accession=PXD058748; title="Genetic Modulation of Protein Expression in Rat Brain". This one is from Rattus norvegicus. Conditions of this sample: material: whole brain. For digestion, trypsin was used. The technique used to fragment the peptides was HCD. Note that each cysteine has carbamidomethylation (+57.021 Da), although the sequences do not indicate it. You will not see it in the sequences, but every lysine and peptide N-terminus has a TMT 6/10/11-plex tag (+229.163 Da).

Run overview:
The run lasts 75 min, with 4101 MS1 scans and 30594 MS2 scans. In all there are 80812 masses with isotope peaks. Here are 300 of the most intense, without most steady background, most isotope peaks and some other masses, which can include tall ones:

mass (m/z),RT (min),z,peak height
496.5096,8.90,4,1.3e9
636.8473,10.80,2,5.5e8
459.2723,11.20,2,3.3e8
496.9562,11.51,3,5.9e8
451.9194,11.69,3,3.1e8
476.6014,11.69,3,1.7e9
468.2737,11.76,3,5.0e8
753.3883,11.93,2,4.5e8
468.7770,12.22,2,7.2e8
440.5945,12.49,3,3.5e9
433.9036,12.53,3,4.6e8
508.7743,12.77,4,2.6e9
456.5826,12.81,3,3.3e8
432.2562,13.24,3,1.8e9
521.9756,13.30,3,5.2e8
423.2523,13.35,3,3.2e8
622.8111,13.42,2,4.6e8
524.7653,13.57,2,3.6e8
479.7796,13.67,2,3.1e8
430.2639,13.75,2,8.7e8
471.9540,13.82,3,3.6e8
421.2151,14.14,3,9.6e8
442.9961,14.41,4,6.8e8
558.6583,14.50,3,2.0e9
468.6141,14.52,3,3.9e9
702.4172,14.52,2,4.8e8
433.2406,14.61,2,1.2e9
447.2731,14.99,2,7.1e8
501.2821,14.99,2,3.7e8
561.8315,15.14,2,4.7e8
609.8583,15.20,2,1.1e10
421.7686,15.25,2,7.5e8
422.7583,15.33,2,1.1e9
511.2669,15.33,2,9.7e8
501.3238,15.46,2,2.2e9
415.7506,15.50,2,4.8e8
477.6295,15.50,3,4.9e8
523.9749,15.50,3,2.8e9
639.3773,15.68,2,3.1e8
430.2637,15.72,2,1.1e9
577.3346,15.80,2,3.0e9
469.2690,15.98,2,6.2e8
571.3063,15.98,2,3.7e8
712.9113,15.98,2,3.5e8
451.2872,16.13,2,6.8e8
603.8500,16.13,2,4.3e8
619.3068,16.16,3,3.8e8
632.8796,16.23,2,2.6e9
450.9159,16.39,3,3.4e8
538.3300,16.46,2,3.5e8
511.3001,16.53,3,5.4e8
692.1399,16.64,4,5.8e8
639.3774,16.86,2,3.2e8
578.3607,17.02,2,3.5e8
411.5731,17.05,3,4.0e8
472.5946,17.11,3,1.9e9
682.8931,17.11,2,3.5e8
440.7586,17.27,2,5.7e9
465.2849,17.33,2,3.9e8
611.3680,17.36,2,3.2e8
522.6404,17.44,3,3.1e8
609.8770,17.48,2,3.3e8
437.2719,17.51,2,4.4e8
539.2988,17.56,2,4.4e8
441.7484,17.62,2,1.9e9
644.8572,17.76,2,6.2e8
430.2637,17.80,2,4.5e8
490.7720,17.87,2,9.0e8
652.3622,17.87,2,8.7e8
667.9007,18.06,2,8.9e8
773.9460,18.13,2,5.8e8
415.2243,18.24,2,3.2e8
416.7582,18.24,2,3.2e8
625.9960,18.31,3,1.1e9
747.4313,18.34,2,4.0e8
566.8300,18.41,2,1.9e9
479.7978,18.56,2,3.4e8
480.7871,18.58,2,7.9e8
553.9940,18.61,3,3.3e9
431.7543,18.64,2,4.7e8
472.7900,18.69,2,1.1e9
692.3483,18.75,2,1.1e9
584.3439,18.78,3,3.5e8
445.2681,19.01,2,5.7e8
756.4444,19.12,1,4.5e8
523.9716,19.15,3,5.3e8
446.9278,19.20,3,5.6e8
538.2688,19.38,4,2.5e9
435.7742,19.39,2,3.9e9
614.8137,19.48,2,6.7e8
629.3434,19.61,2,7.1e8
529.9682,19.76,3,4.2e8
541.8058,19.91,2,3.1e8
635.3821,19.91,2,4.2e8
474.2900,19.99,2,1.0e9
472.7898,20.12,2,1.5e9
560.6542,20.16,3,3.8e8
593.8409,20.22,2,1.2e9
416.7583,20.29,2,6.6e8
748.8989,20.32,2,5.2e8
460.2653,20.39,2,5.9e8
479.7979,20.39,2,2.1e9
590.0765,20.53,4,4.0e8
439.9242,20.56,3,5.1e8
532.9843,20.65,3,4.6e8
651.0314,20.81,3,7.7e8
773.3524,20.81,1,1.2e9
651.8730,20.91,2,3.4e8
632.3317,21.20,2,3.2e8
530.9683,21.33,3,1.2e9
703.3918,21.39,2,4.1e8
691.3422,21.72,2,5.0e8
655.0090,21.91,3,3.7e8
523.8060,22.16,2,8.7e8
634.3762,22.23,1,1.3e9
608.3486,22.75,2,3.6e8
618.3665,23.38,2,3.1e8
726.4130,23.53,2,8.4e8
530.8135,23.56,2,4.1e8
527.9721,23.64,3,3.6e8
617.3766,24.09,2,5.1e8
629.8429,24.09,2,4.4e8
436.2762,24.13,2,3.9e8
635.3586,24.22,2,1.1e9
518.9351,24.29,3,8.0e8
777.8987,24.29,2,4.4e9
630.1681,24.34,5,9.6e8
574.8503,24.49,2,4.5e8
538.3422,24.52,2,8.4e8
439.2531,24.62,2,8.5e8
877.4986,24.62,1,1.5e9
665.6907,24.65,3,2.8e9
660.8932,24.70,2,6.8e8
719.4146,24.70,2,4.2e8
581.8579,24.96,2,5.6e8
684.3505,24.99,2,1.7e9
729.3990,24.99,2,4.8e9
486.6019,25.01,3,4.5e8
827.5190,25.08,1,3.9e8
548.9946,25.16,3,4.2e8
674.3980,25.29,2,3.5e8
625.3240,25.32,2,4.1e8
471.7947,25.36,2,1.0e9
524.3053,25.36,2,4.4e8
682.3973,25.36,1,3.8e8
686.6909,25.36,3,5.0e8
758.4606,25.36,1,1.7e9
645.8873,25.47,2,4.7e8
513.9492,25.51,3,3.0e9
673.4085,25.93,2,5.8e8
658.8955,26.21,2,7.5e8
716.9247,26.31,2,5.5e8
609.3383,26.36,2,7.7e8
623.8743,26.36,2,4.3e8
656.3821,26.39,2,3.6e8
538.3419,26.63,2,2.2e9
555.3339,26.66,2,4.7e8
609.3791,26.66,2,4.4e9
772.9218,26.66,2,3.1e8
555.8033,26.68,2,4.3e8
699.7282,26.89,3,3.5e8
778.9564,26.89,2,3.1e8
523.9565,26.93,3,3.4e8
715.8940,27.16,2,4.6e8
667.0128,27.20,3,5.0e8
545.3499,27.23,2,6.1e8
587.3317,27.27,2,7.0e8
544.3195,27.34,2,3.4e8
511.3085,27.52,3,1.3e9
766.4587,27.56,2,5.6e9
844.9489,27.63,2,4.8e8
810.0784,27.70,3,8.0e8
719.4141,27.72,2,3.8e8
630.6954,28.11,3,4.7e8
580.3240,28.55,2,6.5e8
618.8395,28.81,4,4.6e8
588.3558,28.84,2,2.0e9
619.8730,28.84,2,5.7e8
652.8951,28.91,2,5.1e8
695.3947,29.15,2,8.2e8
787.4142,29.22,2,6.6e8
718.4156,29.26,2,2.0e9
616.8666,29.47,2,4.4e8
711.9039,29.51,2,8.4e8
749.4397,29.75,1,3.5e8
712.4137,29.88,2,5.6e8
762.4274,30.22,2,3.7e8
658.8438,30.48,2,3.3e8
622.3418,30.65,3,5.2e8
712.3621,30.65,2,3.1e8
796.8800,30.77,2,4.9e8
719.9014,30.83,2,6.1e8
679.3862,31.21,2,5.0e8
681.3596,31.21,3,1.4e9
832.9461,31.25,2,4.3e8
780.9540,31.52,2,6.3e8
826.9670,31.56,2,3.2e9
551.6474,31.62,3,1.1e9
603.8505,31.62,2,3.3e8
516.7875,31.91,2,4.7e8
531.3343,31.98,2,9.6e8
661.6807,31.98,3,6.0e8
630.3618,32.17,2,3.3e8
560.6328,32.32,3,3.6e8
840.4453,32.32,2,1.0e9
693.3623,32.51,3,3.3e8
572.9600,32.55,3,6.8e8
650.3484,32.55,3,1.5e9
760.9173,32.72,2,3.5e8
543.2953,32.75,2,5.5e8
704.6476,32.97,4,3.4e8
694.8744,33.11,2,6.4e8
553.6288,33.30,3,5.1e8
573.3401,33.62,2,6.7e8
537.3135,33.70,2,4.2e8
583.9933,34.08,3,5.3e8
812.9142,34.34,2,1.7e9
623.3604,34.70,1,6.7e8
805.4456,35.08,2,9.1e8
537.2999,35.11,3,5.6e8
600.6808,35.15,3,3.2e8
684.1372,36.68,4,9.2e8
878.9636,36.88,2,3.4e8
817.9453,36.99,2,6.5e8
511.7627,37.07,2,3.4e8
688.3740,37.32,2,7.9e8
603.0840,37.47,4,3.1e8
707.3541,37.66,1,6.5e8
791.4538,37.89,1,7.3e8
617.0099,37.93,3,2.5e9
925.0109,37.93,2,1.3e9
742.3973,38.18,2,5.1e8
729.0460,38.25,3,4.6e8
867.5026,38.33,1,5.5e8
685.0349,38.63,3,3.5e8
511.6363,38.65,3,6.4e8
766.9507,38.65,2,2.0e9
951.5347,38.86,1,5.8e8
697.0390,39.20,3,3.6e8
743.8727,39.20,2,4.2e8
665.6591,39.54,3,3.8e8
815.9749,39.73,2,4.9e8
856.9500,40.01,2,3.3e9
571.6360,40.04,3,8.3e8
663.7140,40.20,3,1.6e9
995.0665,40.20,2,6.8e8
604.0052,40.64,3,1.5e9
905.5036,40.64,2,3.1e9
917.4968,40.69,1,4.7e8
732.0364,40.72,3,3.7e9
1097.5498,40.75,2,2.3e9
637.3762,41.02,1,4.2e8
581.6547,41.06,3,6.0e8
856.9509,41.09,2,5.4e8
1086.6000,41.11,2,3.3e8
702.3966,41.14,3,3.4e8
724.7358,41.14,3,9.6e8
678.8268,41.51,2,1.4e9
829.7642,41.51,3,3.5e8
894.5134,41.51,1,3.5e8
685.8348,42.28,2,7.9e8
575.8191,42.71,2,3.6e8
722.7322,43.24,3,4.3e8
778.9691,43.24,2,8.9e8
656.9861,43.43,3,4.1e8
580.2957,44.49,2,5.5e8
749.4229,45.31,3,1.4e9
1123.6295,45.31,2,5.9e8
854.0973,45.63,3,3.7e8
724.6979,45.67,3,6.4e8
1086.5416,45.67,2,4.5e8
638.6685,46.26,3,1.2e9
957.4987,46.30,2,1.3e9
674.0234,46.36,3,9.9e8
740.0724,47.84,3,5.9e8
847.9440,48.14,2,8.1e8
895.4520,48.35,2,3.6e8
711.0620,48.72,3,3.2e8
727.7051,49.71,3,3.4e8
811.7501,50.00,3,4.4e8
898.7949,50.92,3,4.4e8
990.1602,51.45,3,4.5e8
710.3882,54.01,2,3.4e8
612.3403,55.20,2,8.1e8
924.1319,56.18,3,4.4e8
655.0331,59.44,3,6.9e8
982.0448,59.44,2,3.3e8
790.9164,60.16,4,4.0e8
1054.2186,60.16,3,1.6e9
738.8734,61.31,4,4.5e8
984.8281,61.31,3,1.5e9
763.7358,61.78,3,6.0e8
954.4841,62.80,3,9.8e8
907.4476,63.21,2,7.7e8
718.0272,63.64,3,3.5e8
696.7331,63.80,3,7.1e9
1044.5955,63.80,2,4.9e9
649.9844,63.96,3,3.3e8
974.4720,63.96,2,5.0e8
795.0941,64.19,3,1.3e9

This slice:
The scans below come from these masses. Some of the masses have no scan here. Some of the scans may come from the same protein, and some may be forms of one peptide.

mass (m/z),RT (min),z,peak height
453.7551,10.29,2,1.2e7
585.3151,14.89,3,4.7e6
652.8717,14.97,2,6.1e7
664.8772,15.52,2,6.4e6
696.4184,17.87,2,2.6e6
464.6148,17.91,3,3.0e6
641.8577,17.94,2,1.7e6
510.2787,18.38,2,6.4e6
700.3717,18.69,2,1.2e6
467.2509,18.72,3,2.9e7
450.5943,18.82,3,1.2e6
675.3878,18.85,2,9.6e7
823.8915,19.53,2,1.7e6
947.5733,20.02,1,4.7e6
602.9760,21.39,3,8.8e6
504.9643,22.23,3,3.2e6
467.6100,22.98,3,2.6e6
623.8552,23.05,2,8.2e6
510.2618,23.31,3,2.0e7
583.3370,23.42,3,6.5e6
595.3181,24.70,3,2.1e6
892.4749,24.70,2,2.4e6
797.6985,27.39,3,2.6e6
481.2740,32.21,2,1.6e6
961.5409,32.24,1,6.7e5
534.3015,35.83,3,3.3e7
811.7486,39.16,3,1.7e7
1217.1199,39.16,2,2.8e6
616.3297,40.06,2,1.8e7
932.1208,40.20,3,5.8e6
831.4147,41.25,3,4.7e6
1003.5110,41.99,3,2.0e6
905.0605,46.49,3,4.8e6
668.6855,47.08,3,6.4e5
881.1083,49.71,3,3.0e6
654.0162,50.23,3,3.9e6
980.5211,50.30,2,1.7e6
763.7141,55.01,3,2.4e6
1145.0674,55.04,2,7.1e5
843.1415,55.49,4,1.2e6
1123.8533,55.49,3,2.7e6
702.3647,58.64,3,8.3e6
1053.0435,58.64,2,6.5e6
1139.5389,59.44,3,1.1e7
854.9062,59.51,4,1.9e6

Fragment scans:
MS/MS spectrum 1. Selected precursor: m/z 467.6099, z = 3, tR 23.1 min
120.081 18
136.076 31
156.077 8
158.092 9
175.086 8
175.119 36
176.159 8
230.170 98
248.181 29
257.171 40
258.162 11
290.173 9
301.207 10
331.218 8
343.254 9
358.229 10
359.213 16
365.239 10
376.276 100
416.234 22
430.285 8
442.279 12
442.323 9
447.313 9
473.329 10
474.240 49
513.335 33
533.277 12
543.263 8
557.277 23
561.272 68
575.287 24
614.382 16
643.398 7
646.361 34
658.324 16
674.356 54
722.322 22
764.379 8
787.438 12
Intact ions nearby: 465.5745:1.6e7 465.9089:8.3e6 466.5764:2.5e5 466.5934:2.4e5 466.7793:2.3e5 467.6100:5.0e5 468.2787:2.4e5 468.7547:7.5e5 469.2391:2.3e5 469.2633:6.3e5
First choice: EDSLLTHK
Reliability: confident
Other possibilities: none in contention
Protein: Band 4.1-like protein 5 (Epb41l5, Q5FVG2)
Peak annotations:
intact tag: 230.17
y(2)^2: 257.17
a(1): 331.22
b(1): 359.21
y(1): 376.28
b(2): 474.24
y(2): 513.34
a(3): 533.28
b(3)-H2O: 543.26
b(3): 561.27
y(3): 614.38
a(4): 646.36
b(4): 674.36
b(5): 787.44

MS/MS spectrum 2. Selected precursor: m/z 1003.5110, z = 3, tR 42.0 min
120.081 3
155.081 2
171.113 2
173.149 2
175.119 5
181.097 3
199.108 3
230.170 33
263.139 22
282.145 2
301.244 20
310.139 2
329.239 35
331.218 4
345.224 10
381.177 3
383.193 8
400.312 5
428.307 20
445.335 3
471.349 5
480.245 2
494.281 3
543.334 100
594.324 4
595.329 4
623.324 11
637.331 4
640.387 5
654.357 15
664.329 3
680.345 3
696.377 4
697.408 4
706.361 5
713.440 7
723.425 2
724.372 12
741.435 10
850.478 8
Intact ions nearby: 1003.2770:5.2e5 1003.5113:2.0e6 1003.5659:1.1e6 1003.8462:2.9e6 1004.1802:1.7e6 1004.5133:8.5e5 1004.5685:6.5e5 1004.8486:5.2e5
First choice: TYETPPPSPGLDPTFSNQPVPPDAVR
Reliability: probable
Other possibilities: none in contention
Protein: MAGUK p55 subfamily member 2 (Mpp2, D3ZAA9)
Peak annotations:
imm F: 120.08
y(1): 175.12
intact tag: 230.17
int(PPS): 282.15
int(PPD): 310.14
b(1): 331.22
y(3): 345.22
int(PPDA): 381.18
int(PGLD): 383.19
int(PGLDP): 480.25
b(2): 494.28
a(3): 595.33
b(3): 623.32
y(6)-NH3: 637.33
y(6): 654.36
a(4): 696.38
b(4)-H2O: 706.36
b(4): 724.37
y(8): 850.48

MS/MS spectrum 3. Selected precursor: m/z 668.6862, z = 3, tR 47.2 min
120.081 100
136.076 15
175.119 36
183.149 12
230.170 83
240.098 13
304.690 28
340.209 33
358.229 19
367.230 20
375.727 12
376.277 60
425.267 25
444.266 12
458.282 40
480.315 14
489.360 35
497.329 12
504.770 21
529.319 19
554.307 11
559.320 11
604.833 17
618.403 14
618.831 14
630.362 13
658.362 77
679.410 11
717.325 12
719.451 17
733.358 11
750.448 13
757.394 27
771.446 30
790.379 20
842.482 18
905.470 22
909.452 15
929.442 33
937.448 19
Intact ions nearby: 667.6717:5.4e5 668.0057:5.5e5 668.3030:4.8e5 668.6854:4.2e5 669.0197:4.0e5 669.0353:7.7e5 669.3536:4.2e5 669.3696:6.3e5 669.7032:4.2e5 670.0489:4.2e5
First choice: DLAELAEQSSTAAELAR
Reliability: confident
Other possibilities: none in contention
Protein: MAGUK p55 subfamily member 2 (Mpp2, D3ZAA9)
Peak annotations:
y(1): 175.12
intact tag: 230.17
b(2): 458.28
b(3): 529.32
y(5): 559.32
y(6): 630.36
b(4): 658.36
b(5): 771.45
b(6): 842.48
y(9): 905.47

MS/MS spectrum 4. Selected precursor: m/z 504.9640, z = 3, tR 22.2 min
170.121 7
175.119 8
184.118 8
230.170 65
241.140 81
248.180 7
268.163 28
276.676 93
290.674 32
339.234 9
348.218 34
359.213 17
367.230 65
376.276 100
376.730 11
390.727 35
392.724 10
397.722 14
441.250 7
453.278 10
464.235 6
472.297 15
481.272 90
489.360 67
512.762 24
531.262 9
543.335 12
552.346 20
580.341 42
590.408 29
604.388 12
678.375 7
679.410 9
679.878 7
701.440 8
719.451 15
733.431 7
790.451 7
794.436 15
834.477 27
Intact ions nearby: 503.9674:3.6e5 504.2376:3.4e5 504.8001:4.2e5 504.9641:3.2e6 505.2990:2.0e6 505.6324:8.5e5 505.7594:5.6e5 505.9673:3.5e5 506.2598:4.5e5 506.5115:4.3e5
First choice: HNVVDETLK
Reliability: confident
Other possibilities: none in contention
Protein: Motile sperm domain-containing protein 2 (Mospd2, A0A0G2K8D1)
Peak annotations:
b(1)^2: 184.12
intact tag: 230.17
b(2)^2: 241.14
b(3)^2: 290.67
a(1): 339.23
b(1): 367.23
y(1): 376.28
b(5)^2: 397.72
a(2): 453.28
b(2): 481.27
y(2): 489.36
b(7)^2: 512.76
a(3): 552.35
b(3): 580.34
y(3): 590.41
b(4): 679.41
y(4)-H2O: 701.44
y(4): 719.45
b(5): 794.44
y(5): 834.48

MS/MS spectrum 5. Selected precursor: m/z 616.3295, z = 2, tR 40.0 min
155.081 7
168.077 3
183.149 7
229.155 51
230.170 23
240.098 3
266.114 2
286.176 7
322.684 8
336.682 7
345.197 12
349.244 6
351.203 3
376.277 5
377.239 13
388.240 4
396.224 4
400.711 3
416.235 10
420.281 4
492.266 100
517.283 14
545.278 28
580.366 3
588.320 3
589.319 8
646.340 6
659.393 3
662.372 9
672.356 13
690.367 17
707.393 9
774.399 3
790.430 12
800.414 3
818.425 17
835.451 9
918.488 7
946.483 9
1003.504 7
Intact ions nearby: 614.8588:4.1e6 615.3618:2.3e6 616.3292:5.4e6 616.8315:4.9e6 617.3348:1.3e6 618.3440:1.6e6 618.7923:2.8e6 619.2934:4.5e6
First choice: FDPTQQGPI
Reliability: confident
Other possibilities: none in contention
Protein: A disintegrin and metallopeptidase domain 23 (Predicted) (Adam23_predicted, A6IPG7)
Peak annotations:
int(GP): 155.08
y(2): 229.16
intact tag: 230.17
y(3): 286.18
a(1): 349.24
b(1): 377.24
y(4)-H2O: 396.22
b(2): 492.27
b(3): 589.32
a(4): 662.37
b(4)-H2O: 672.36
b(4): 690.37
a(5): 790.43
b(5)-H2O: 800.41
b(5): 818.43
a(6): 918.49
b(6): 946.48
b(7): 1003.50

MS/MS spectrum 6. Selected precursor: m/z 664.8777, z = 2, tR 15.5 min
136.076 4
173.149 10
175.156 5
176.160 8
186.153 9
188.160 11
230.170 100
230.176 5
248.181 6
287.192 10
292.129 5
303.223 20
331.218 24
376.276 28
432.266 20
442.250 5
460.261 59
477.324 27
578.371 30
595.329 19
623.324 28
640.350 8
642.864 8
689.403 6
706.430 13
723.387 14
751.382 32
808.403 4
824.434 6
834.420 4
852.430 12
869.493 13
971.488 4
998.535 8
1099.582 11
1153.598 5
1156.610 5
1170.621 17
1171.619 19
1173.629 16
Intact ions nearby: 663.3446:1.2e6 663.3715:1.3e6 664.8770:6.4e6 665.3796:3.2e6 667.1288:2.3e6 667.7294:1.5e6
First choice: TEYQTTK
Reliability: confident
Other possibilities: none in contention
Protein: Band 4.1-like protein 5 (Epb41l5, Q5FVG2)
Peak annotations:
imm Y: 136.08
intact tag: 230.17
int(YQ): 292.13
a(1): 303.22
b(1): 331.22
y(1): 376.28
a(2): 432.27
b(2)-H2O: 442.25
b(2): 460.26
y(2): 477.32
y(3): 578.37
a(3): 595.33
b(3): 623.32
y(4)-NH3: 689.40
y(4): 706.43
a(4): 723.39
b(4): 751.38
a(5): 824.43
b(5)-H2O: 834.42
b(5): 852.43
y(5): 869.49
y(6): 998.54

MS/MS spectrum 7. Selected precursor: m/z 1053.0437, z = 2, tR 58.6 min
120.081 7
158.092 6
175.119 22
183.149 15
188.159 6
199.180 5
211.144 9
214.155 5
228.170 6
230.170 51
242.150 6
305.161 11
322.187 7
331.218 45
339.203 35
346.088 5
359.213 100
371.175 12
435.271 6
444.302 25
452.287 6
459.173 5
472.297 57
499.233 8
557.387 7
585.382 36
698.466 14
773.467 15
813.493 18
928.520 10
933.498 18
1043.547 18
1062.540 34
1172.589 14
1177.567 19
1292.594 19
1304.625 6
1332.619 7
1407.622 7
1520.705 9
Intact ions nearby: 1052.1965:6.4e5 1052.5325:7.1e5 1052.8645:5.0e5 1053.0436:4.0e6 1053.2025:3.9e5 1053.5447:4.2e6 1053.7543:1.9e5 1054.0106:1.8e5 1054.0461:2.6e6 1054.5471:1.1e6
First choice: EIILDDDECPLQIFR
Reliability: confident
Other possibilities: none in contention
Protein: Afadin (Afdn, O35889)
Peak annotations:
imm F: 120.08
y(1)-NH3: 158.09
y(1): 175.12
int(PL-CO): 183.15
int(PL): 211.14
int(LQ-CO): 214.16
intact tag: 230.17
int(LQ): 242.15
y(2)-NH3: 305.16
y(2): 322.19
a(1): 331.22
int(PLQ): 339.20
int(DDD): 346.09
b(1): 359.21
int(CPL): 371.18
y(3): 435.27
a(2): 444.30
int(PLQI): 452.29
int(LDDD): 459.17
b(2): 472.30
int(CPLQ): 499.23
a(3): 557.39
b(3): 585.38
b(4): 698.47
y(6): 773.47
b(5): 813.49
b(6): 928.52
y(7): 933.50
b(7): 1043.55
y(8): 1062.54
b(8): 1172.59
y(9): 1177.57
y(10): 1292.59
a(9): 1304.63
b(9): 1332.62
y(11): 1407.62
y(12): 1520.71

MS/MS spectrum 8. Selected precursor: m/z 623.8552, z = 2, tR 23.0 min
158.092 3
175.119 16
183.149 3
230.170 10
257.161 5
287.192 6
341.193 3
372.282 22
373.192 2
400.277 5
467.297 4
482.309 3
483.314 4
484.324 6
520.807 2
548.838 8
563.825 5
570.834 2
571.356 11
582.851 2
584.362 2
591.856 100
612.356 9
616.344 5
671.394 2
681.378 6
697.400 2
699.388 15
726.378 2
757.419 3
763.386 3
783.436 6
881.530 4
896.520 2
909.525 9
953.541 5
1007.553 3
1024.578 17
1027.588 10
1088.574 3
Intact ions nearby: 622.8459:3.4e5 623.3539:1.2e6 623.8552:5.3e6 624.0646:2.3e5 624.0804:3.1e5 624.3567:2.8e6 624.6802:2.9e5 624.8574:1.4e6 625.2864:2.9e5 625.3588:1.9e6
First choice: GIM(ox)ESPIVR
Reliability: confident
Other possibilities: none in contention
Protein: MAGUK p55 subfamily member 2 (Mpp2, D3ZAA9)
Peak annotations:
y(1)-NH3: 158.09
y(1): 175.12
intact tag: 230.17
y(2)-NH3: 257.16
b(1): 287.19
a(2): 372.28
b(2): 400.28
y(4)-NH3: 467.30
b(3)-CH4SO: 483.31
y(4): 484.32
y(5): 571.36
p-CH4SO^2: 591.86
b(4)-CH4SO: 612.36
b(5)-CH4SO: 699.39
b(5): 763.39
y(7)-CH4SO: 783.44
y(8)-CH4SO: 896.52
b(7)-CH4SO: 909.53

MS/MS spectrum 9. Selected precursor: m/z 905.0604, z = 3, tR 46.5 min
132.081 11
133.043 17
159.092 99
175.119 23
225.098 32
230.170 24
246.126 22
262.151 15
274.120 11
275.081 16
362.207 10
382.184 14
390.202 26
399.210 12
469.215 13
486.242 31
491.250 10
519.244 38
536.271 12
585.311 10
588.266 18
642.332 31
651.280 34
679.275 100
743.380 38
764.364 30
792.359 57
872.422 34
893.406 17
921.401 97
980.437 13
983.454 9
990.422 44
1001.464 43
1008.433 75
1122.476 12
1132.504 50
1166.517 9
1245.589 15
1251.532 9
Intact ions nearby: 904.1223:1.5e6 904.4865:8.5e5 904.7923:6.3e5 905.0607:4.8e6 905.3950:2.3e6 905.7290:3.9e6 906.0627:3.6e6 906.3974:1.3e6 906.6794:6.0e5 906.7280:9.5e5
First choice: CECIESWGGCIMEETGVSHSR
Reliability: confident
Other possibilities: none in contention
Protein: A disintegrin and metallopeptidase domain 23 (Predicted) (Adam23_predicted, A6IPG7)
Peak annotations:
imm C(cam): 133.04
imm W: 159.09
y(1): 175.12
int(SH): 225.10
intact tag: 230.17
int(CI-CO): 246.13
y(2): 262.15
int(CI): 274.12
int(GGC): 275.08
a(1): 362.21
y(3)-NH3: 382.18
b(1): 390.20
y(3): 399.21
y(4)-NH3: 469.22
y(4): 486.24
a(2): 491.25
b(2): 519.24
y(5): 585.31
y(6): 642.33
a(3): 651.28
b(3): 679.28
y(7): 743.38
a(4): 764.36
b(4): 792.36
y(8): 872.42
a(5): 893.41
b(5): 921.40
a(6): 980.44
y(9)-H2O: 983.45
b(6)-H2O: 990.42
y(9): 1001.46
b(6): 1008.43
y(10): 1132.50
y(11): 1245.59
b(8): 1251.53

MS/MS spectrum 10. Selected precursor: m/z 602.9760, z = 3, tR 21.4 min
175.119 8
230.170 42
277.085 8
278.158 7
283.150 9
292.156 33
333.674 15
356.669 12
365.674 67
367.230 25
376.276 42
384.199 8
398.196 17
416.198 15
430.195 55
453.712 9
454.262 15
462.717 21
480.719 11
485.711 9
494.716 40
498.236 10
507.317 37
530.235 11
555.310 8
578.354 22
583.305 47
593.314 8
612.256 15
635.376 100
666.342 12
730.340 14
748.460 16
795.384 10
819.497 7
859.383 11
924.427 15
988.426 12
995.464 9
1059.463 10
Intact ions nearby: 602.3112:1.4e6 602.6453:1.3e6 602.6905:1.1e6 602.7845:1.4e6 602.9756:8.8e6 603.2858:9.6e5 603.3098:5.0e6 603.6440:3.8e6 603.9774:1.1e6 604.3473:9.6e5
First choice: HSEM(ox)EEAIGAMK
Reliability: confident
Other possibilities: none in contention
Protein: Serine/threonine-protein kinase MRCK beta (Cdc42bpb, Q7TT49)
Peak annotations:
intact tag: 230.17
int(EM(ox)): 277.09
b(3)-H2O^2: 283.15
b(3)^2: 292.16
b(4)-H2O^2: 356.67
b(4)^2: 365.67
b(1): 367.23
y(1): 376.28
b(5)^2: 430.20
b(2): 454.26
b(6)-H2O^2: 485.71
b(6)^2: 494.72
y(2): 507.32
b(7)^2: 530.24
a(3): 555.31
y(3): 578.35
b(3): 583.31
y(4): 635.38
b(4)-CH4SO: 666.34
b(4): 730.34
y(5): 748.46
b(5)-CH4SO: 795.38
y(6): 819.50
b(5): 859.38
b(6)-CH4SO: 924.43
b(6): 988.43
b(7)-CH4SO: 995.46
b(7): 1059.46

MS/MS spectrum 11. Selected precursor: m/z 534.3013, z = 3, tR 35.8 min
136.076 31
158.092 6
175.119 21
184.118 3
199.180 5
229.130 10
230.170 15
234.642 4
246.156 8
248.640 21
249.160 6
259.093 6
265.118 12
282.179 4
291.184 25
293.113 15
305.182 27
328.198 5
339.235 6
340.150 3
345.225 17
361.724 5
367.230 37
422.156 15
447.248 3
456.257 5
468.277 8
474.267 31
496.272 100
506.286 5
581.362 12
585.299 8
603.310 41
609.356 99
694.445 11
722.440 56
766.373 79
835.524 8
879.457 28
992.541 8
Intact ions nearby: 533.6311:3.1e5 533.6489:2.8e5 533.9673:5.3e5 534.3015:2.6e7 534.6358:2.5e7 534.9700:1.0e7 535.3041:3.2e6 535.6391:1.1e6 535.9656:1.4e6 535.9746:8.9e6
First choice: HELLIYEEVAR
Reliability: confident
Other possibilities: none in contention
Protein: MAGUK p55 subfamily member 2 (Mpp2, D3ZAA9)
Peak annotations:
imm Y: 136.08
y(1)-NH3: 158.09
y(1): 175.12
b(1)^2: 184.12
y(2)-NH3: 229.13
intact tag: 230.17
y(2): 246.16
b(2)^2: 248.64
int(EE): 259.09
int(YE-CO): 265.12
int(YE): 293.11
b(3)^2: 305.18
y(3)-NH3: 328.20
a(1): 339.24
y(3): 345.23
b(4)^2: 361.72
b(1): 367.23
int(YEE): 422.16
y(4)-H2O: 456.26
a(2): 468.28
y(4): 474.27
b(2): 496.27
a(3): 581.36
y(5)-H2O: 585.30
y(5): 603.31
b(3): 609.36
a(4): 694.45
b(4): 722.44
y(6): 766.37
b(5): 835.52
y(7): 879.46
y(8): 992.54

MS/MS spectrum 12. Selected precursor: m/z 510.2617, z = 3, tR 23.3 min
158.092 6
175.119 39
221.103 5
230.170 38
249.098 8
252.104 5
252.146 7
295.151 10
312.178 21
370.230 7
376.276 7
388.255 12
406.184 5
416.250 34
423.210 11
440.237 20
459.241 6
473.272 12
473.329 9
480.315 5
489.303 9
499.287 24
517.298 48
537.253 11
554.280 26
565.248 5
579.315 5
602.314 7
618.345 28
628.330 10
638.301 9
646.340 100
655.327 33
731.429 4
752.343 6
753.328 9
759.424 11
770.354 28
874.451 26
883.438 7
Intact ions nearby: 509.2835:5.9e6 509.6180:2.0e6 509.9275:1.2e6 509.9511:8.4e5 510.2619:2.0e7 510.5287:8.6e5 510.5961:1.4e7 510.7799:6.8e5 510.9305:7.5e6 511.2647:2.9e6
First choice: WTELDTNQHR
Reliability: confident
Other possibilities: none in contention
Protein: Striatin-interacting protein 1 (Strip1, G3V8E2)
Peak annotations:
y(1)-NH3: 158.09
y(1): 175.12
intact tag: 230.17
y(2)-NH3: 295.15
y(2): 312.18
a(1): 388.26
b(1): 416.25
y(3)-NH3: 423.21
y(3): 440.24
a(2): 489.30
b(2)-H2O: 499.29
b(2): 517.30
y(4)-NH3: 537.25
y(4): 554.28
a(3): 618.35
b(3)-H2O: 628.33
y(5)-NH3: 638.30
b(3): 646.34
y(5): 655.33
a(4): 731.43
y(6)-H2O: 752.34
y(6)-NH3: 753.33
b(4): 759.42
y(6): 770.35
b(5): 874.45
y(7): 883.44

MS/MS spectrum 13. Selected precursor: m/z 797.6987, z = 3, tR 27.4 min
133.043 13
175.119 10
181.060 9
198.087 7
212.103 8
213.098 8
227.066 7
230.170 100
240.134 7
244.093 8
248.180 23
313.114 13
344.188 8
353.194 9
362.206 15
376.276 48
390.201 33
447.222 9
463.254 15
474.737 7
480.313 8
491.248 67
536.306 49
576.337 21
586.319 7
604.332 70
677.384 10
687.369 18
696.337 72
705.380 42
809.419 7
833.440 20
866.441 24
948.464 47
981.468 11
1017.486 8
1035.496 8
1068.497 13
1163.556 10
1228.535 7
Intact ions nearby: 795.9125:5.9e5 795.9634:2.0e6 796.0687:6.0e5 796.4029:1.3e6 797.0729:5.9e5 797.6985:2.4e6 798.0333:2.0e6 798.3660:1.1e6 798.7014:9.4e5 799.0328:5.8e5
First choice: CTLTQDSQCSDGLCCK
Reliability: confident
Other possibilities: none in contention
Protein: ADAM metallopeptidase domain 22 (Adam22, M0R5P8)
Peak annotations:
imm C(cam): 133.04
intact tag: 230.17
int(QD): 244.09
a(1): 362.21
y(1): 376.28
b(1): 390.20
a(2): 463.25
b(2): 491.25
y(2): 536.31
a(3): 576.34
b(3)-H2O: 586.32
b(3): 604.33
a(4): 677.38
b(4)-H2O: 687.37
y(3): 696.34
b(4): 705.38
y(4): 809.42
b(5): 833.44
y(5): 866.44
b(6): 948.46
y(6): 981.47
b(7)-H2O: 1017.49
b(7): 1035.50
y(7): 1068.50
b(8): 1163.56
y(8): 1228.54

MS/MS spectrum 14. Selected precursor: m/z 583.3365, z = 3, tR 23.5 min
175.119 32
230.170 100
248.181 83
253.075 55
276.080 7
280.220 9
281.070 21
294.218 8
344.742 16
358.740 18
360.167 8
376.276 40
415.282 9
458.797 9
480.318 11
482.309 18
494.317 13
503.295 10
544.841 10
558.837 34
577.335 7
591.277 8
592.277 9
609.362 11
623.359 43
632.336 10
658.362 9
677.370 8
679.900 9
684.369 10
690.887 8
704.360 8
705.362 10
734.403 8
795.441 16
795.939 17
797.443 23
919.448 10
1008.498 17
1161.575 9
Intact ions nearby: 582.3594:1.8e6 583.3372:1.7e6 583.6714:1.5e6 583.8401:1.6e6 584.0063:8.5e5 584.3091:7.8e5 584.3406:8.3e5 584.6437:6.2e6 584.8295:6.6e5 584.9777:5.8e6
First choice: KELSAEELSQR
Reliability: confident
Other possibilities: none in contention
Protein: Eukaryotic translation initiation factor 4 gamma, 3 (Eif4g3, A0A8I6A378)
Peak annotations:
y(1): 175.12
intact tag: 230.17
b(1)^2: 294.22
b(2)^2: 358.74
b(3)^2: 415.28
b(4)^2: 458.80
b(5)^2: 494.32
y(4): 503.30
b(6)^2: 558.84
p-H2O^3: 577.34
b(7)^2: 623.36
y(5): 632.34
b(8)^2: 679.90
y(8): 919.45
y(10): 1161.58

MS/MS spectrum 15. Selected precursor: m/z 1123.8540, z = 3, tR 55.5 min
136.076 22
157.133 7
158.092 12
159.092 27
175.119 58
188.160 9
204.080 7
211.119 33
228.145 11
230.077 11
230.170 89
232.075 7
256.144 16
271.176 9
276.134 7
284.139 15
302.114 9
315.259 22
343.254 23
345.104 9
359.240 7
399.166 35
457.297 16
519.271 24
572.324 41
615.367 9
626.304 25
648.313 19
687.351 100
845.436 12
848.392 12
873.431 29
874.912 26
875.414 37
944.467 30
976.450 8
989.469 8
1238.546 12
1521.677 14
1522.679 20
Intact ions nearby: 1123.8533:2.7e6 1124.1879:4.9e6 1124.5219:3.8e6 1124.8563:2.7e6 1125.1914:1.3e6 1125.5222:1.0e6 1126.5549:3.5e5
First choice: LNDDWAYGNDLDARPWDFQAEECALR
Reliability: confident
Other possibilities: none in contention
Protein: Striatin-interacting protein 1 (Strip1, G3V8E2)
Peak annotations:
imm Y: 136.08
y(1)-NH3: 158.09
imm W: 159.09
y(1): 175.12
int(CA-CO): 204.08
int(AR): 228.15
int(ND): 230.08
intact tag: 230.17
int(CA): 232.08
int(PW-CO): 256.14
y(2)-NH3: 271.18
int(FQ): 276.13
int(PW): 284.14
int(DW): 302.11
a(1): 315.26
b(1): 343.25
int(NDD): 345.10
y(3): 359.24
int(PWD): 399.17
b(2): 457.30
y(4): 519.27
b(3): 572.32
y(5): 648.31
b(4): 687.35
a(5): 845.44
y(7): 848.39
b(5): 873.43
y(14)^2: 874.91
y(14)^2 M+1: 875.41
b(6): 944.47
y(8): 976.45
y(10): 1238.55
y(12): 1521.68
y(12) M+1: 1522.68

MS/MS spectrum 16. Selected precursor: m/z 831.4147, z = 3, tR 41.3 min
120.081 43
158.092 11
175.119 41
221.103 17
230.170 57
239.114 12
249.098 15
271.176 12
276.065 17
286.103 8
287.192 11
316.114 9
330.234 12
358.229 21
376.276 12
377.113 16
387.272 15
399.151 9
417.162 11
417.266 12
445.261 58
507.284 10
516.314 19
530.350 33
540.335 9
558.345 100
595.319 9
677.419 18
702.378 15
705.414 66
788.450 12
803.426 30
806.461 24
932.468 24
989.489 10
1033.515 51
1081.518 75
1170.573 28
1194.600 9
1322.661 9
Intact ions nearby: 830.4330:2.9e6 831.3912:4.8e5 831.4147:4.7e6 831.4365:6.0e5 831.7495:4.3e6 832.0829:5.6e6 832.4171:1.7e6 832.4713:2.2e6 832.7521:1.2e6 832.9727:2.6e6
First choice: GASLFTCDLQHTETGEEVLR
Reliability: confident
Other possibilities: none in contention
Protein: VPS39 subunit of HOPS complex (Vps39, A0A0G2KA50)
Peak annotations:
imm F: 120.08
y(1)-NH3: 158.09
y(1): 175.12
int(HT-H2O): 221.10
intact tag: 230.17
int(HT): 239.11
y(2)-NH3: 271.18
int(CD): 276.07
b(1): 287.19
int(GEE): 316.11
a(2): 330.23
b(2): 358.23
int(TCD): 377.11
y(3): 387.27
int(ETGE): 417.16
a(3): 417.27
b(3): 445.26
y(4): 516.31
a(4): 530.35
b(4)-H2O: 540.34
b(4): 558.35
a(5): 677.42
y(6): 702.38
b(5): 705.41
b(6)-H2O: 788.45
y(7): 803.43
b(6): 806.46
y(8): 932.47
y(9): 1033.52
b(8): 1081.52
y(10): 1170.57
b(9): 1194.60
b(10): 1322.66

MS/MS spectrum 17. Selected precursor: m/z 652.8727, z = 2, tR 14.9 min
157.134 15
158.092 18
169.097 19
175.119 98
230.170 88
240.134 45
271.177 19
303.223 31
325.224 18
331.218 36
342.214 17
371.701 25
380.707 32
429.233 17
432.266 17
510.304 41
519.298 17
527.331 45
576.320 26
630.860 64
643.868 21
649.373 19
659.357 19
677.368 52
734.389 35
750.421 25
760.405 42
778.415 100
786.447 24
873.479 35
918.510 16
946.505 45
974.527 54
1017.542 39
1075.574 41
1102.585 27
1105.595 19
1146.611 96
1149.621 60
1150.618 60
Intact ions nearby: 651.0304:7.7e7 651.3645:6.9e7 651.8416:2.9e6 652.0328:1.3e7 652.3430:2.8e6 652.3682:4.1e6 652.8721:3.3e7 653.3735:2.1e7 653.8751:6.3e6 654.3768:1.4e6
First choice: TTSGTTPAAIR
Reliability: confident
Other possibilities: none in contention
Protein: Macrophage-capping protein (Capg, Q6AYC4)
Peak annotations:
y(1)-NH3: 158.09
int(PA): 169.10
y(1): 175.12
intact tag: 230.17
int(PAA): 240.13
y(2)-NH3: 271.18
a(1): 303.22
b(1): 331.22
y(3)-NH3: 342.21
b(2): 432.27
y(5)-NH3: 510.30
b(3): 519.30
y(5): 527.33
b(4): 576.32
p-H2O^2: 643.87
a(5): 649.37
b(5)-H2O: 659.36
b(5): 677.37
a(6): 750.42
b(6)-H2O: 760.41
b(6): 778.42
y(8): 786.45
y(9): 873.48
a(8): 918.51
b(8): 946.51
y(10): 974.53
b(9): 1017.54

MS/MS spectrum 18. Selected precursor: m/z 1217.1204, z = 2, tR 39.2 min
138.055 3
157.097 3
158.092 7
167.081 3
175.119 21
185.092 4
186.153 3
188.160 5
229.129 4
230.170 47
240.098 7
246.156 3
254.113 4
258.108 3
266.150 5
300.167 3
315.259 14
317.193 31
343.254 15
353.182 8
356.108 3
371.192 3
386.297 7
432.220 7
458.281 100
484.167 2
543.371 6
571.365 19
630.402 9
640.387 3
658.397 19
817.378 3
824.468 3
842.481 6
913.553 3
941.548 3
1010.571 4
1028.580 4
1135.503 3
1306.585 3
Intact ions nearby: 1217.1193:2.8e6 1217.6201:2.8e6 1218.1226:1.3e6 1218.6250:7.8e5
First choice: LDLSPSVSVATSTEQQEDAAR
Reliability: confident
Other possibilities: none in contention
Protein: Serine/threonine-protein kinase MRCK beta (Cdc42bpb, Q7TT49)
Peak annotations:
int(SP-CO): 157.10
y(1)-NH3: 158.09
int(SP-H2O): 167.08
y(1): 175.12
int(SP): 185.09
y(2)-NH3: 229.13
intact tag: 230.17
int(EQ-H2O): 240.10
y(2): 246.16
int(EQ): 258.11
y(3)-NH3: 300.17
a(1): 315.26
y(3): 317.19
b(1): 343.25
int(SPSV): 371.19
y(4): 432.22
b(2): 458.28
a(3): 543.37
b(3): 571.37
a(4): 630.40
b(4)-H2O: 640.39
b(4): 658.40
y(7): 817.38
b(6)-H2O: 824.47
b(6): 842.48
a(7): 913.55
b(7): 941.55
b(8)-H2O: 1010.57
b(8): 1028.58
y(12): 1306.59

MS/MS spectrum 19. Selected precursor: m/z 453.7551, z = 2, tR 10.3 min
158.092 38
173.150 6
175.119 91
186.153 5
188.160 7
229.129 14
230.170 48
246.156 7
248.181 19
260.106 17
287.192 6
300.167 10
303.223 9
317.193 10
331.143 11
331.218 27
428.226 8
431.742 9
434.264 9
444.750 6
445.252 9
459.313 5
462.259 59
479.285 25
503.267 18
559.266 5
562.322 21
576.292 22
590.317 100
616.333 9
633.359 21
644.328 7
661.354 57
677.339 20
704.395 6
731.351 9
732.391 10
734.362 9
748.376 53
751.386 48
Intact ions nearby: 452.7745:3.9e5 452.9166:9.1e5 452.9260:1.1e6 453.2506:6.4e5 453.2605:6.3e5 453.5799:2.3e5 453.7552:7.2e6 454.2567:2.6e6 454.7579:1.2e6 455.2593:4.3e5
First choice: no confident match

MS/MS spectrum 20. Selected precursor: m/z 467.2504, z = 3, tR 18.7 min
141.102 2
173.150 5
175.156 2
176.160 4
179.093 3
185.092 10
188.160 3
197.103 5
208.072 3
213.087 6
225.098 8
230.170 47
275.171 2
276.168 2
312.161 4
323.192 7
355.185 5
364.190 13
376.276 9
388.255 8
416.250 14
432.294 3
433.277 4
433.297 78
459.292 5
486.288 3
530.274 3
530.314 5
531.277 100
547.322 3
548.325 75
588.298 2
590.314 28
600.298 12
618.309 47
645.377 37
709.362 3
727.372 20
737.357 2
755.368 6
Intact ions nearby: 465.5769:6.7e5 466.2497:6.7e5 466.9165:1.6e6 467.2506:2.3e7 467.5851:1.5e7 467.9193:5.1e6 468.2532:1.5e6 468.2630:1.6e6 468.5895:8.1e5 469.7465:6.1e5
First choice: WDSHPDGK
Reliability: confident
Other possibilities: none in contention
Protein: Tubulin tyrosine ligase like 12 (Ttll12, D4A1Q9)
Peak annotations:
int(PD-CO): 185.09
int(SH-CO): 197.10
int(PD): 213.09
int(SH): 225.10
intact tag: 230.17
y(4)^2: 323.19
y(1): 376.28
a(1): 388.26
b(1): 416.25
y(2): 433.30
y(3)-H2O: 530.31
b(2): 531.28
y(3): 548.33
a(3): 590.31
b(3)-H2O: 600.30
b(3): 618.31
y(4): 645.38
a(4): 727.37
b(4)-H2O: 737.36
b(4): 755.37

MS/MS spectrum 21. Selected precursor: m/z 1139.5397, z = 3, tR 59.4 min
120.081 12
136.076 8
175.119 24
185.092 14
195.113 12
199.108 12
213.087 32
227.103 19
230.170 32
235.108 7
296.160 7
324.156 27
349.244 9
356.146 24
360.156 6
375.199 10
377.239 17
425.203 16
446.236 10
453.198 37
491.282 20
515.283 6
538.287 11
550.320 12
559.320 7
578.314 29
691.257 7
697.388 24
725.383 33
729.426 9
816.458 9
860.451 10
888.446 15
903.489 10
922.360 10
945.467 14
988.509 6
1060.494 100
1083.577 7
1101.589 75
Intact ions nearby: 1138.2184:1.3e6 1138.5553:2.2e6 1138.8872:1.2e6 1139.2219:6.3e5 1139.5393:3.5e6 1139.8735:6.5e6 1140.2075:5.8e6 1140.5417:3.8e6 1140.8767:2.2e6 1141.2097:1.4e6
First choice: FNSFYGDPPEELPDFSEDPTSSGLLAAER
Reliability: confident
Other possibilities: none in contention
Protein: Peripheral plasma membrane protein CASK (Cask, Q62915)
Peak annotations:
imm F: 120.08
imm Y: 136.08
y(1): 175.12
int(DP-CO): 185.09
int(PP): 195.11
int(PT): 199.11
int(DP): 213.09
int(PE): 227.10
intact tag: 230.17
int(SF): 235.11
int(PPE): 324.16
a(1): 349.24
int(PEE): 356.15
int(PDF): 360.16
y(3): 375.20
b(1): 377.24
y(4): 446.24
int(PPEE): 453.20
b(2): 491.28
a(3): 550.32
y(5): 559.32
b(3): 578.31
int(PDFSED): 691.26
a(4): 697.39
b(4): 725.38
y(7): 729.43
y(8): 816.46
a(5): 860.45
b(5): 888.45
y(9): 903.49
b(6): 945.47
b(7): 1060.49
y(11)-H2O: 1083.58
y(11): 1101.59

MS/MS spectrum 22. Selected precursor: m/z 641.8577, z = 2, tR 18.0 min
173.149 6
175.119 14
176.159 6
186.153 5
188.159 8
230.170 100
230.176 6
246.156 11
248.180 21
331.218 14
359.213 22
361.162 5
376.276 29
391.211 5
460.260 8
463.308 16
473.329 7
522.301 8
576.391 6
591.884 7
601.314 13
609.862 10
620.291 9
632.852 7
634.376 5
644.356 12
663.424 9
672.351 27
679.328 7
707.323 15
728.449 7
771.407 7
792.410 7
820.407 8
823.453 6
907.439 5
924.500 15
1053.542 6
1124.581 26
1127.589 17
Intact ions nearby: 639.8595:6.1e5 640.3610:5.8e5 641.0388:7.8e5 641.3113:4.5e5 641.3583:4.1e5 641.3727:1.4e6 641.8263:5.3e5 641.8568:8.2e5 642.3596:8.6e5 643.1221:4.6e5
First choice: ETCSLSK
Reliability: confident
Other possibilities: none in contention
Protein: Sodium sulfate cotransporter-2 (Slc13a4, Q5EC47)
Peak annotations:
intact tag: 230.17
a(1): 331.22
b(1): 359.21
y(1): 376.28
b(2): 460.26
y(2): 463.31
y(3): 576.39
b(3): 620.29
p-H2O^2: 632.85
y(4): 663.42
a(4): 679.33
b(4): 707.32
a(5): 792.41
b(5): 820.41
y(5): 823.45
b(6): 907.44
y(6): 924.50

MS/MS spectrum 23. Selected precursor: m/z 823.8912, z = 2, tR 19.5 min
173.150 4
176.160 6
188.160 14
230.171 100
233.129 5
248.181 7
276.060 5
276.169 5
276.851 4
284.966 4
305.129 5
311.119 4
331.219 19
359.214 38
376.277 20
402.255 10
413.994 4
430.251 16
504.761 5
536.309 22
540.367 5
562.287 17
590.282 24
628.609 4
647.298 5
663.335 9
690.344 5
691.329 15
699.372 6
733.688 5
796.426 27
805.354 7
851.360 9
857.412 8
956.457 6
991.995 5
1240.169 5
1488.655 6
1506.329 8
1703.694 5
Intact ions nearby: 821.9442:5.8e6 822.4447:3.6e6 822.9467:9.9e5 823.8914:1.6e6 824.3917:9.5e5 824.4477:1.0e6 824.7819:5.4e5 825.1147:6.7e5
First choice: EACTCPYCK
Reliability: confident
Other possibilities: none in contention
Protein: Transcription factor Sp1 (Sp1, Q01714)
Peak annotations:
intact tag: 230.17
a(1): 331.22
b(1): 359.21
y(1): 376.28
a(2): 402.26
b(2): 430.25
y(2): 536.31
a(3): 562.29
b(3): 590.28
a(4): 663.34
b(4): 691.33
y(3): 699.37
y(4): 796.43
b(5): 851.36
y(5): 956.46

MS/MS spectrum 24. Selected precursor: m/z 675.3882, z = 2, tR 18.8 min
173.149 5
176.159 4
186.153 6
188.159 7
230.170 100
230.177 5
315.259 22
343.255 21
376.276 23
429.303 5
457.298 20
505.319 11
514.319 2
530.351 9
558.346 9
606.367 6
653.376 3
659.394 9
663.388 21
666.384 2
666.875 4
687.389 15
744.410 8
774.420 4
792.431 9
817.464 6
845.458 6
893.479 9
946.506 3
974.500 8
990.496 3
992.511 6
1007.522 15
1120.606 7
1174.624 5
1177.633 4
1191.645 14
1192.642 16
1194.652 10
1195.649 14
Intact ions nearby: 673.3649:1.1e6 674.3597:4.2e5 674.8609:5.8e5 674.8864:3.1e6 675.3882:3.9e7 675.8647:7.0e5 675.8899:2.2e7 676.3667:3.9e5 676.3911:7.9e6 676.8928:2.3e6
First choice: LNTEGTEK
Reliability: confident
Other possibilities: none in contention
Protein: A disintegrin and metallopeptidase domain 23 (Predicted) (Adam23_predicted, A6IPG7)
Peak annotations:
intact tag: 230.17
a(1): 315.26
b(1): 343.26
y(1): 376.28
a(2): 429.30
b(2): 457.30
y(2): 505.32
a(3): 530.35
b(3): 558.35
y(3): 606.37
a(4): 659.39
y(4): 663.39
p-H2O^2: 666.38
p-NH3^2: 666.88
b(4): 687.39
b(5): 744.41
y(5)-H2O: 774.42
y(5): 792.43
a(6): 817.46
b(6): 845.46
y(6): 893.48
a(7): 946.51
b(7): 974.50
y(7)-NH3: 990.50
y(7): 1007.52

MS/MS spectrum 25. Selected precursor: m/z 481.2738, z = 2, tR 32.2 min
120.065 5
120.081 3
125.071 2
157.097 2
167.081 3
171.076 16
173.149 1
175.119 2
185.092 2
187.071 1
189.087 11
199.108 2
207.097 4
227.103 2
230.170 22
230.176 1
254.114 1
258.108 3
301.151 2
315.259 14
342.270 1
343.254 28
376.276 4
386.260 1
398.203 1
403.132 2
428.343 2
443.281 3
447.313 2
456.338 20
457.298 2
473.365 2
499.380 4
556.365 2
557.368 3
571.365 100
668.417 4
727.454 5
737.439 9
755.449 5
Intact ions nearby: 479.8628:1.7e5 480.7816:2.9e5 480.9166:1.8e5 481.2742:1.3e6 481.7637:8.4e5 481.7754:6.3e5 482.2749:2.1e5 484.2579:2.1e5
First choice: ILDPSST
Reliability: confident
Other possibilities: none in contention
Protein: Alpha-2 antiplasmin (Serpinf1, Q68G45)
Peak annotations:
y(1): 120.07
int(PS-CO): 157.10
int(PS-H2O): 167.08
int(PS): 185.09
y(2)-H2O: 189.09
y(2): 207.10
intact tag: 230.17
a(1): 315.26
b(1): 343.25
a(2): 428.34
b(2): 456.34
b(3): 571.37
b(4): 668.42
a(5): 727.45
b(5)-H2O: 737.44
b(5): 755.45

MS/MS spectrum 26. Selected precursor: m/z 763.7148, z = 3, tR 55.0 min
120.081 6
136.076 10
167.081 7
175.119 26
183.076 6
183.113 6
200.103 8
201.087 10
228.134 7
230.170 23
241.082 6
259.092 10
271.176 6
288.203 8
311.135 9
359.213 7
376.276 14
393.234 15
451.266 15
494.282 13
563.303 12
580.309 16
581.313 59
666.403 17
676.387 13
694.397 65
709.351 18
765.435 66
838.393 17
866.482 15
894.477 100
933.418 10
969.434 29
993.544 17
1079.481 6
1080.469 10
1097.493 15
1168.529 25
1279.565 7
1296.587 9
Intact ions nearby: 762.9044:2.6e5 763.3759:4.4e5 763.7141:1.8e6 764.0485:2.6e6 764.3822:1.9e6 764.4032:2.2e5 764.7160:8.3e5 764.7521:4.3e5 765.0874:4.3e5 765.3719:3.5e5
First choice: YTSIAEVQAQMEEEYLR
Reliability: confident
Other possibilities: none in contention
Protein: Striatin-interacting protein 1 (Strip1, G3V8E2)
Peak annotations:
imm Y: 136.08
y(1): 175.12
int(AE-H2O): 183.08
int(QA): 200.10
int(AE): 201.09
int(VQ): 228.13
intact tag: 230.17
int(EE-H2O): 241.08
int(EE): 259.09
y(2)-NH3: 271.18
y(2): 288.20
b(1): 393.23
y(3): 451.27
b(2): 494.28
b(3)-H2O: 563.30
y(4): 580.31
b(3): 581.31
a(4): 666.40
b(4)-H2O: 676.39
b(4): 694.40
y(5): 709.35
b(5): 765.44
y(6): 838.39
a(6): 866.48
b(6): 894.48
y(7): 969.43
b(7): 993.54
y(8)-H2O: 1079.48
y(8)-NH3: 1080.47
y(8): 1097.49
y(9): 1168.53
y(10)-NH3: 1279.57
y(10): 1296.59

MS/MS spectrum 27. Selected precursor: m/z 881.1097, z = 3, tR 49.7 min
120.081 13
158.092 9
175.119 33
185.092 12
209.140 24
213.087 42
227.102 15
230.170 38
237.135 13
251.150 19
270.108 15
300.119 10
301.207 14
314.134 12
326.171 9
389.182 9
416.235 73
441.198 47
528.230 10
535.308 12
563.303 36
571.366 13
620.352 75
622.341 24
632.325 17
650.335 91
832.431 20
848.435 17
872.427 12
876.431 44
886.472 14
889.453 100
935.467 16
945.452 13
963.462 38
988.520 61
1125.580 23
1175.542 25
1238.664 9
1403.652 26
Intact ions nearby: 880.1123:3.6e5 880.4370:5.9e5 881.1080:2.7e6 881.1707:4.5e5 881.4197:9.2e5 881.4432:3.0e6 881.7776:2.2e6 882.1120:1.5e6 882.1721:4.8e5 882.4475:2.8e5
First choice: ADFSPESPDLDLHVGPDFQGLR
Reliability: confident
Other possibilities: none in contention
Protein: Protein-glucosylgalactosylhydroxylysine glucosidase (Pgghg, A6HXL9)
Peak annotations:
imm F: 120.08
y(1)-NH3: 158.09
y(1): 175.12
int(SP): 185.09
int(HV-CO): 209.14
int(PD): 213.09
int(PE): 227.10
intact tag: 230.17
int(HV): 237.14
int(LH): 251.15
int(GPD): 270.11
int(SPD): 300.12
b(1): 301.21
int(SPE): 314.13
int(PDL): 326.17
b(2): 416.24
int(PDLD): 441.20
a(3): 535.31
b(3): 563.30
y(5): 620.35
a(4): 622.34
b(4)-H2O: 632.33
b(4): 650.34
y(7): 832.43
a(6): 848.44
y(8)-NH3: 872.43
b(6): 876.43
y(8): 889.45
a(7): 935.47
b(7)-H2O: 945.45
b(7): 963.46
y(9): 988.52
y(10): 1125.58
b(9): 1175.54
y(11): 1238.66
b(11): 1403.65

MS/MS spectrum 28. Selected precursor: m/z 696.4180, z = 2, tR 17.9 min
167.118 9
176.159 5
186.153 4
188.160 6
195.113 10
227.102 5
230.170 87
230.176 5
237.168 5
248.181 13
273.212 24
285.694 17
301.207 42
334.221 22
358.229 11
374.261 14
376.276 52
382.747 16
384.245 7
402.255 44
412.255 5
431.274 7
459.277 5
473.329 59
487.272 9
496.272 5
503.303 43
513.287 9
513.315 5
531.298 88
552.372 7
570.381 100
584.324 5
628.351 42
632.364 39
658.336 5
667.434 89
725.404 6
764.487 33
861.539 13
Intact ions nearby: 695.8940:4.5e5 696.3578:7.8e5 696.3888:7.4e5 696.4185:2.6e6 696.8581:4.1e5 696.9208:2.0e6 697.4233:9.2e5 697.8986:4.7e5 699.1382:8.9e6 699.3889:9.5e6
First choice: ATEPPPPPK
Reliability: confident
Other possibilities: none in contention
Protein: Cyclin-K (Ccnk, A1L1L5)
Peak annotations:
int(PP-CO): 167.12
int(PP): 195.11
int(EP): 227.10
intact tag: 230.17
a(1): 273.21
b(1): 301.21
y(4)^2: 334.22
a(2): 374.26
y(1): 376.28
y(5)^2: 382.75
b(2)-H2O: 384.25
b(2): 402.26
y(6)^2: 431.27
y(2): 473.33
a(3): 503.30
b(3)-H2O: 513.29
b(3): 531.30
y(3)-H2O: 552.37
y(3): 570.38
b(4): 628.35
y(4): 667.43
b(5): 725.40
y(5): 764.49
y(6): 861.54

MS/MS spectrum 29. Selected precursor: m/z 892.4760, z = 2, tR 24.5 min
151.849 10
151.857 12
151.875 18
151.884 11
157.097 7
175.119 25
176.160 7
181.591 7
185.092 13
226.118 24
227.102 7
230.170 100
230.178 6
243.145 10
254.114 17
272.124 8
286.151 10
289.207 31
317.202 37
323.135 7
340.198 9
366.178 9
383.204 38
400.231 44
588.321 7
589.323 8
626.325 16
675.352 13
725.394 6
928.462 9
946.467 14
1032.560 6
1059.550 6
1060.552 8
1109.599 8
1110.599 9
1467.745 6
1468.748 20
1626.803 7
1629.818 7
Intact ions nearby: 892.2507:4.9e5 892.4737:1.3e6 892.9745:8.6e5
First choice: SPSSSPSSIVPEPQR
Reliability: confident
Other possibilities: none in contention
Protein: Rho family-interacting cell polarization regulator 1 (Ripor1, Q4FZU8)
Peak annotations:
int(PS-CO): 157.10
y(1): 175.12
int(PS): 185.09
int(PQ): 226.12
int(PE): 227.10
intact tag: 230.17
int(PSS-H2O): 254.11
int(PSS): 272.12
y(2)-NH3: 286.15
a(1): 289.21
b(1): 317.20
y(3)-NH3: 383.20
y(3): 400.23
b(4): 588.32
y(5): 626.33
b(5): 675.35
y(6): 725.39
b(8)-H2O: 928.46
b(8): 946.47
b(9): 1059.55
b(9) M+1: 1060.55
y(10): 1109.60
y(10) M+1: 1110.60
y(14): 1467.75

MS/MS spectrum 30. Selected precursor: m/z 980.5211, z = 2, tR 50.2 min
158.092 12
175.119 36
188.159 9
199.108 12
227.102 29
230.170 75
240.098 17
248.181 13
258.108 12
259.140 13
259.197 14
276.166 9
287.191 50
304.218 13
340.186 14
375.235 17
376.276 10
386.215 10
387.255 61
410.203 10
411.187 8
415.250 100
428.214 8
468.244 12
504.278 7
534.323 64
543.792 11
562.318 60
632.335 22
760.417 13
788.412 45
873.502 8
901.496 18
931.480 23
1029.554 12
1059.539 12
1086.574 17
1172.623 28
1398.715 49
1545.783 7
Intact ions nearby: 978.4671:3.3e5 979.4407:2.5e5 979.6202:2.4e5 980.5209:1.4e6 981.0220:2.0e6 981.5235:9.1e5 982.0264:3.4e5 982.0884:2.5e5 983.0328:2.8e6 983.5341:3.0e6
First choice: GQFPELQGLEQEVTR
Reliability: confident
Other possibilities: none in contention
Protein: Rho family-interacting cell polarization regulator 1 (Ripor1, Q4FZU8)
Peak annotations:
y(1)-NH3: 158.09
y(1): 175.12
int(PE-CO): 199.11
int(PE): 227.10
intact tag: 230.17
int(EQ-H2O): 240.10
int(EQ): 258.11
y(2)-NH3: 259.14
a(1): 259.20
y(2): 276.17
b(1): 287.19
int(PEL): 340.19
y(3): 375.24
a(2): 387.26
b(2): 415.25
int(ELQG): 428.21
int(PELQ): 468.24
y(4): 504.28
a(3): 534.32
b(3): 562.32
y(5): 632.34
a(5): 760.42
b(5): 788.41
a(6): 873.50
b(6): 901.50
y(8): 931.48
b(7): 1029.55
y(9): 1059.54
b(8): 1086.57
y(10): 1172.62
y(12): 1398.72
y(13): 1545.78

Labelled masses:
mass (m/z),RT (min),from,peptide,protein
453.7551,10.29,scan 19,no label,-
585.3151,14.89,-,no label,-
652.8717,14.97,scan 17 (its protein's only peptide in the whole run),TTSGTTPAAIR,Capg (rests on one peptide)
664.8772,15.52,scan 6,TEYQTTK,Epb41l5
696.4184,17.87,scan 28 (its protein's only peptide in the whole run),ATEPPPPPK,Ccnk (rests on one peptide)
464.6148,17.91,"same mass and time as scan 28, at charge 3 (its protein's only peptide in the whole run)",ATEPPPPPK,Ccnk (rests on one peptide)
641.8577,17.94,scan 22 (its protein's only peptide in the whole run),ETCSLSK,Slc13a4 (rests on one peptide)
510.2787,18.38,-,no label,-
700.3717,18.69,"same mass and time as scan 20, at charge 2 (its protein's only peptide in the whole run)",WDSHPDGK,Ttll12 (rests on one peptide)
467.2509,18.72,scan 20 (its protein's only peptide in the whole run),WDSHPDGK,Ttll12 (rests on one peptide)
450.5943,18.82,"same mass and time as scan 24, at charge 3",LNTEGTEK,A disintegrin and metallopeptidase domain 23 (Predicted) (A6IPG7)
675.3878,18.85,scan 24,LNTEGTEK,A disintegrin and metallopeptidase domain 23 (Predicted) (A6IPG7)
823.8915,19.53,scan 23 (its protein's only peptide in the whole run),EACTCPYCK,Sp1 (rests on one peptide)
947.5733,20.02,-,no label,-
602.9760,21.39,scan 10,HSEM(ox)EEAIGAMK,Cdc42bpb
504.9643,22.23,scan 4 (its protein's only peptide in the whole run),HNVVDETLK,Mospd2 (rests on one peptide)
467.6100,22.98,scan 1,EDSLLTHK,Epb41l5
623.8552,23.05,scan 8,GIM(ox)ESPIVR,Mpp2
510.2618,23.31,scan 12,WTELDTNQHR,Strip1
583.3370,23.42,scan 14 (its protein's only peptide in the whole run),KELSAEELSQR,Eif4g3 (rests on one peptide)
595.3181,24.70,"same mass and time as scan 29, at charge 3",SPSSSPSSIVPEPQR,Ripor1
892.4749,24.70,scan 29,SPSSSPSSIVPEPQR,Ripor1
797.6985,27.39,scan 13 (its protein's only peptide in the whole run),CTLTQDSQCSDGLCCK,Adam22 (rests on one peptide)
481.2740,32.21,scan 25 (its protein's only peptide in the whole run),ILDPSST,Serpinf1 (rests on one peptide)
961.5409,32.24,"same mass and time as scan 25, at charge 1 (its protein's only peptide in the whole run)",ILDPSST,Serpinf1 (rests on one peptide)
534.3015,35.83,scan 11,HELLIYEEVAR,Mpp2
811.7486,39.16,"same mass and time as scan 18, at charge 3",LDLSPSVSVATSTEQQEDAAR,Cdc42bpb
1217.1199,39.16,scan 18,LDLSPSVSVATSTEQQEDAAR,Cdc42bpb
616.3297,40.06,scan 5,FDPTQQGPI,A disintegrin and metallopeptidase domain 23 (Predicted) (A6IPG7)
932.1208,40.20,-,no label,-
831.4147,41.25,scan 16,GASLFTCDLQHTETGEEVLR,Vps39
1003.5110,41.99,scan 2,TYETPPPSPGLDPTFSNQPVPPDAVR,Mpp2
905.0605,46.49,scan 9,CECIESWGGCIMEETGVSHSR,A disintegrin and metallopeptidase domain 23 (Predicted) (A6IPG7)
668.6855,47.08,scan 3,DLAELAEQSSTAAELAR,Mpp2
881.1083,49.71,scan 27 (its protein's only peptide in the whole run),ADFSPESPDLDLHVGPDFQGLR,Pgghg (rests on one peptide)
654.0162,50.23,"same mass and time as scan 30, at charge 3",GQFPELQGLEQEVTR,Ripor1
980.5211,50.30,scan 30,GQFPELQGLEQEVTR,Ripor1
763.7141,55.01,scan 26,YTSIAEVQAQMEEEYLR,Strip1
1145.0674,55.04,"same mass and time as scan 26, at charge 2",YTSIAEVQAQMEEEYLR,Strip1
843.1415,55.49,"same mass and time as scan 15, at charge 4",LNDDWAYGNDLDARPWDFQAEECALR,Strip1
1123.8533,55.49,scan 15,LNDDWAYGNDLDARPWDFQAEECALR,Strip1
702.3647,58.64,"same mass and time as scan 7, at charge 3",EIILDDDECPLQIFR,Afdn
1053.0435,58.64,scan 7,EIILDDDECPLQIFR,Afdn
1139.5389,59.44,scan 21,FNSFYGDPPEELPDFSEDPTSSGLLAAER,Cask
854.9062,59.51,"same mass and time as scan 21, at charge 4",FNSFYGDPPEELPDFSEDPTSSGLLAAER,Cask

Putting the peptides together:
- Scans 1 and 6: 2 peptides of Band 4.1-like protein 5 (Epb41l5, Q5FVG2). These scans cover residues 351-357 and 579-586 of its 731 residues.
- Scans 2, 3, 8 and 11: 4 peptides of MAGUK p55 subfamily member 2 (Mpp2, D3ZAA9). These scans cover residues 38-46, 77-93, 114-139 and 334-344 of its 552 residues.
- Scans 5, 9 and 24: 3 peptides of A disintegrin and metallopeptidase domain 23 (Predicted) (Adam23_predicted, A6IPG7). These scans cover residues 263-283, 443-450 and 637-645 of its 645 residues.
- Scans 10 and 18: 2 peptides of Serine/threonine-protein kinase MRCK beta (Cdc42bpb, Q7TT49). These scans cover residues 748-759 and 981-1001 of its 1713 residues.
- Scans 12, 15 and 26: 3 peptides of Striatin-interacting protein 1 (Strip1, G3V8E2). These scans cover residues 169-178, 530-546 and 802-827 of its 892 residues.
- Scans 29 and 30: 2 peptides of Rho family-interacting cell polarization regulator 1 (Ripor1, Q4FZU8). These scans cover residues 749-763 and 804-818 of its 1217 residues.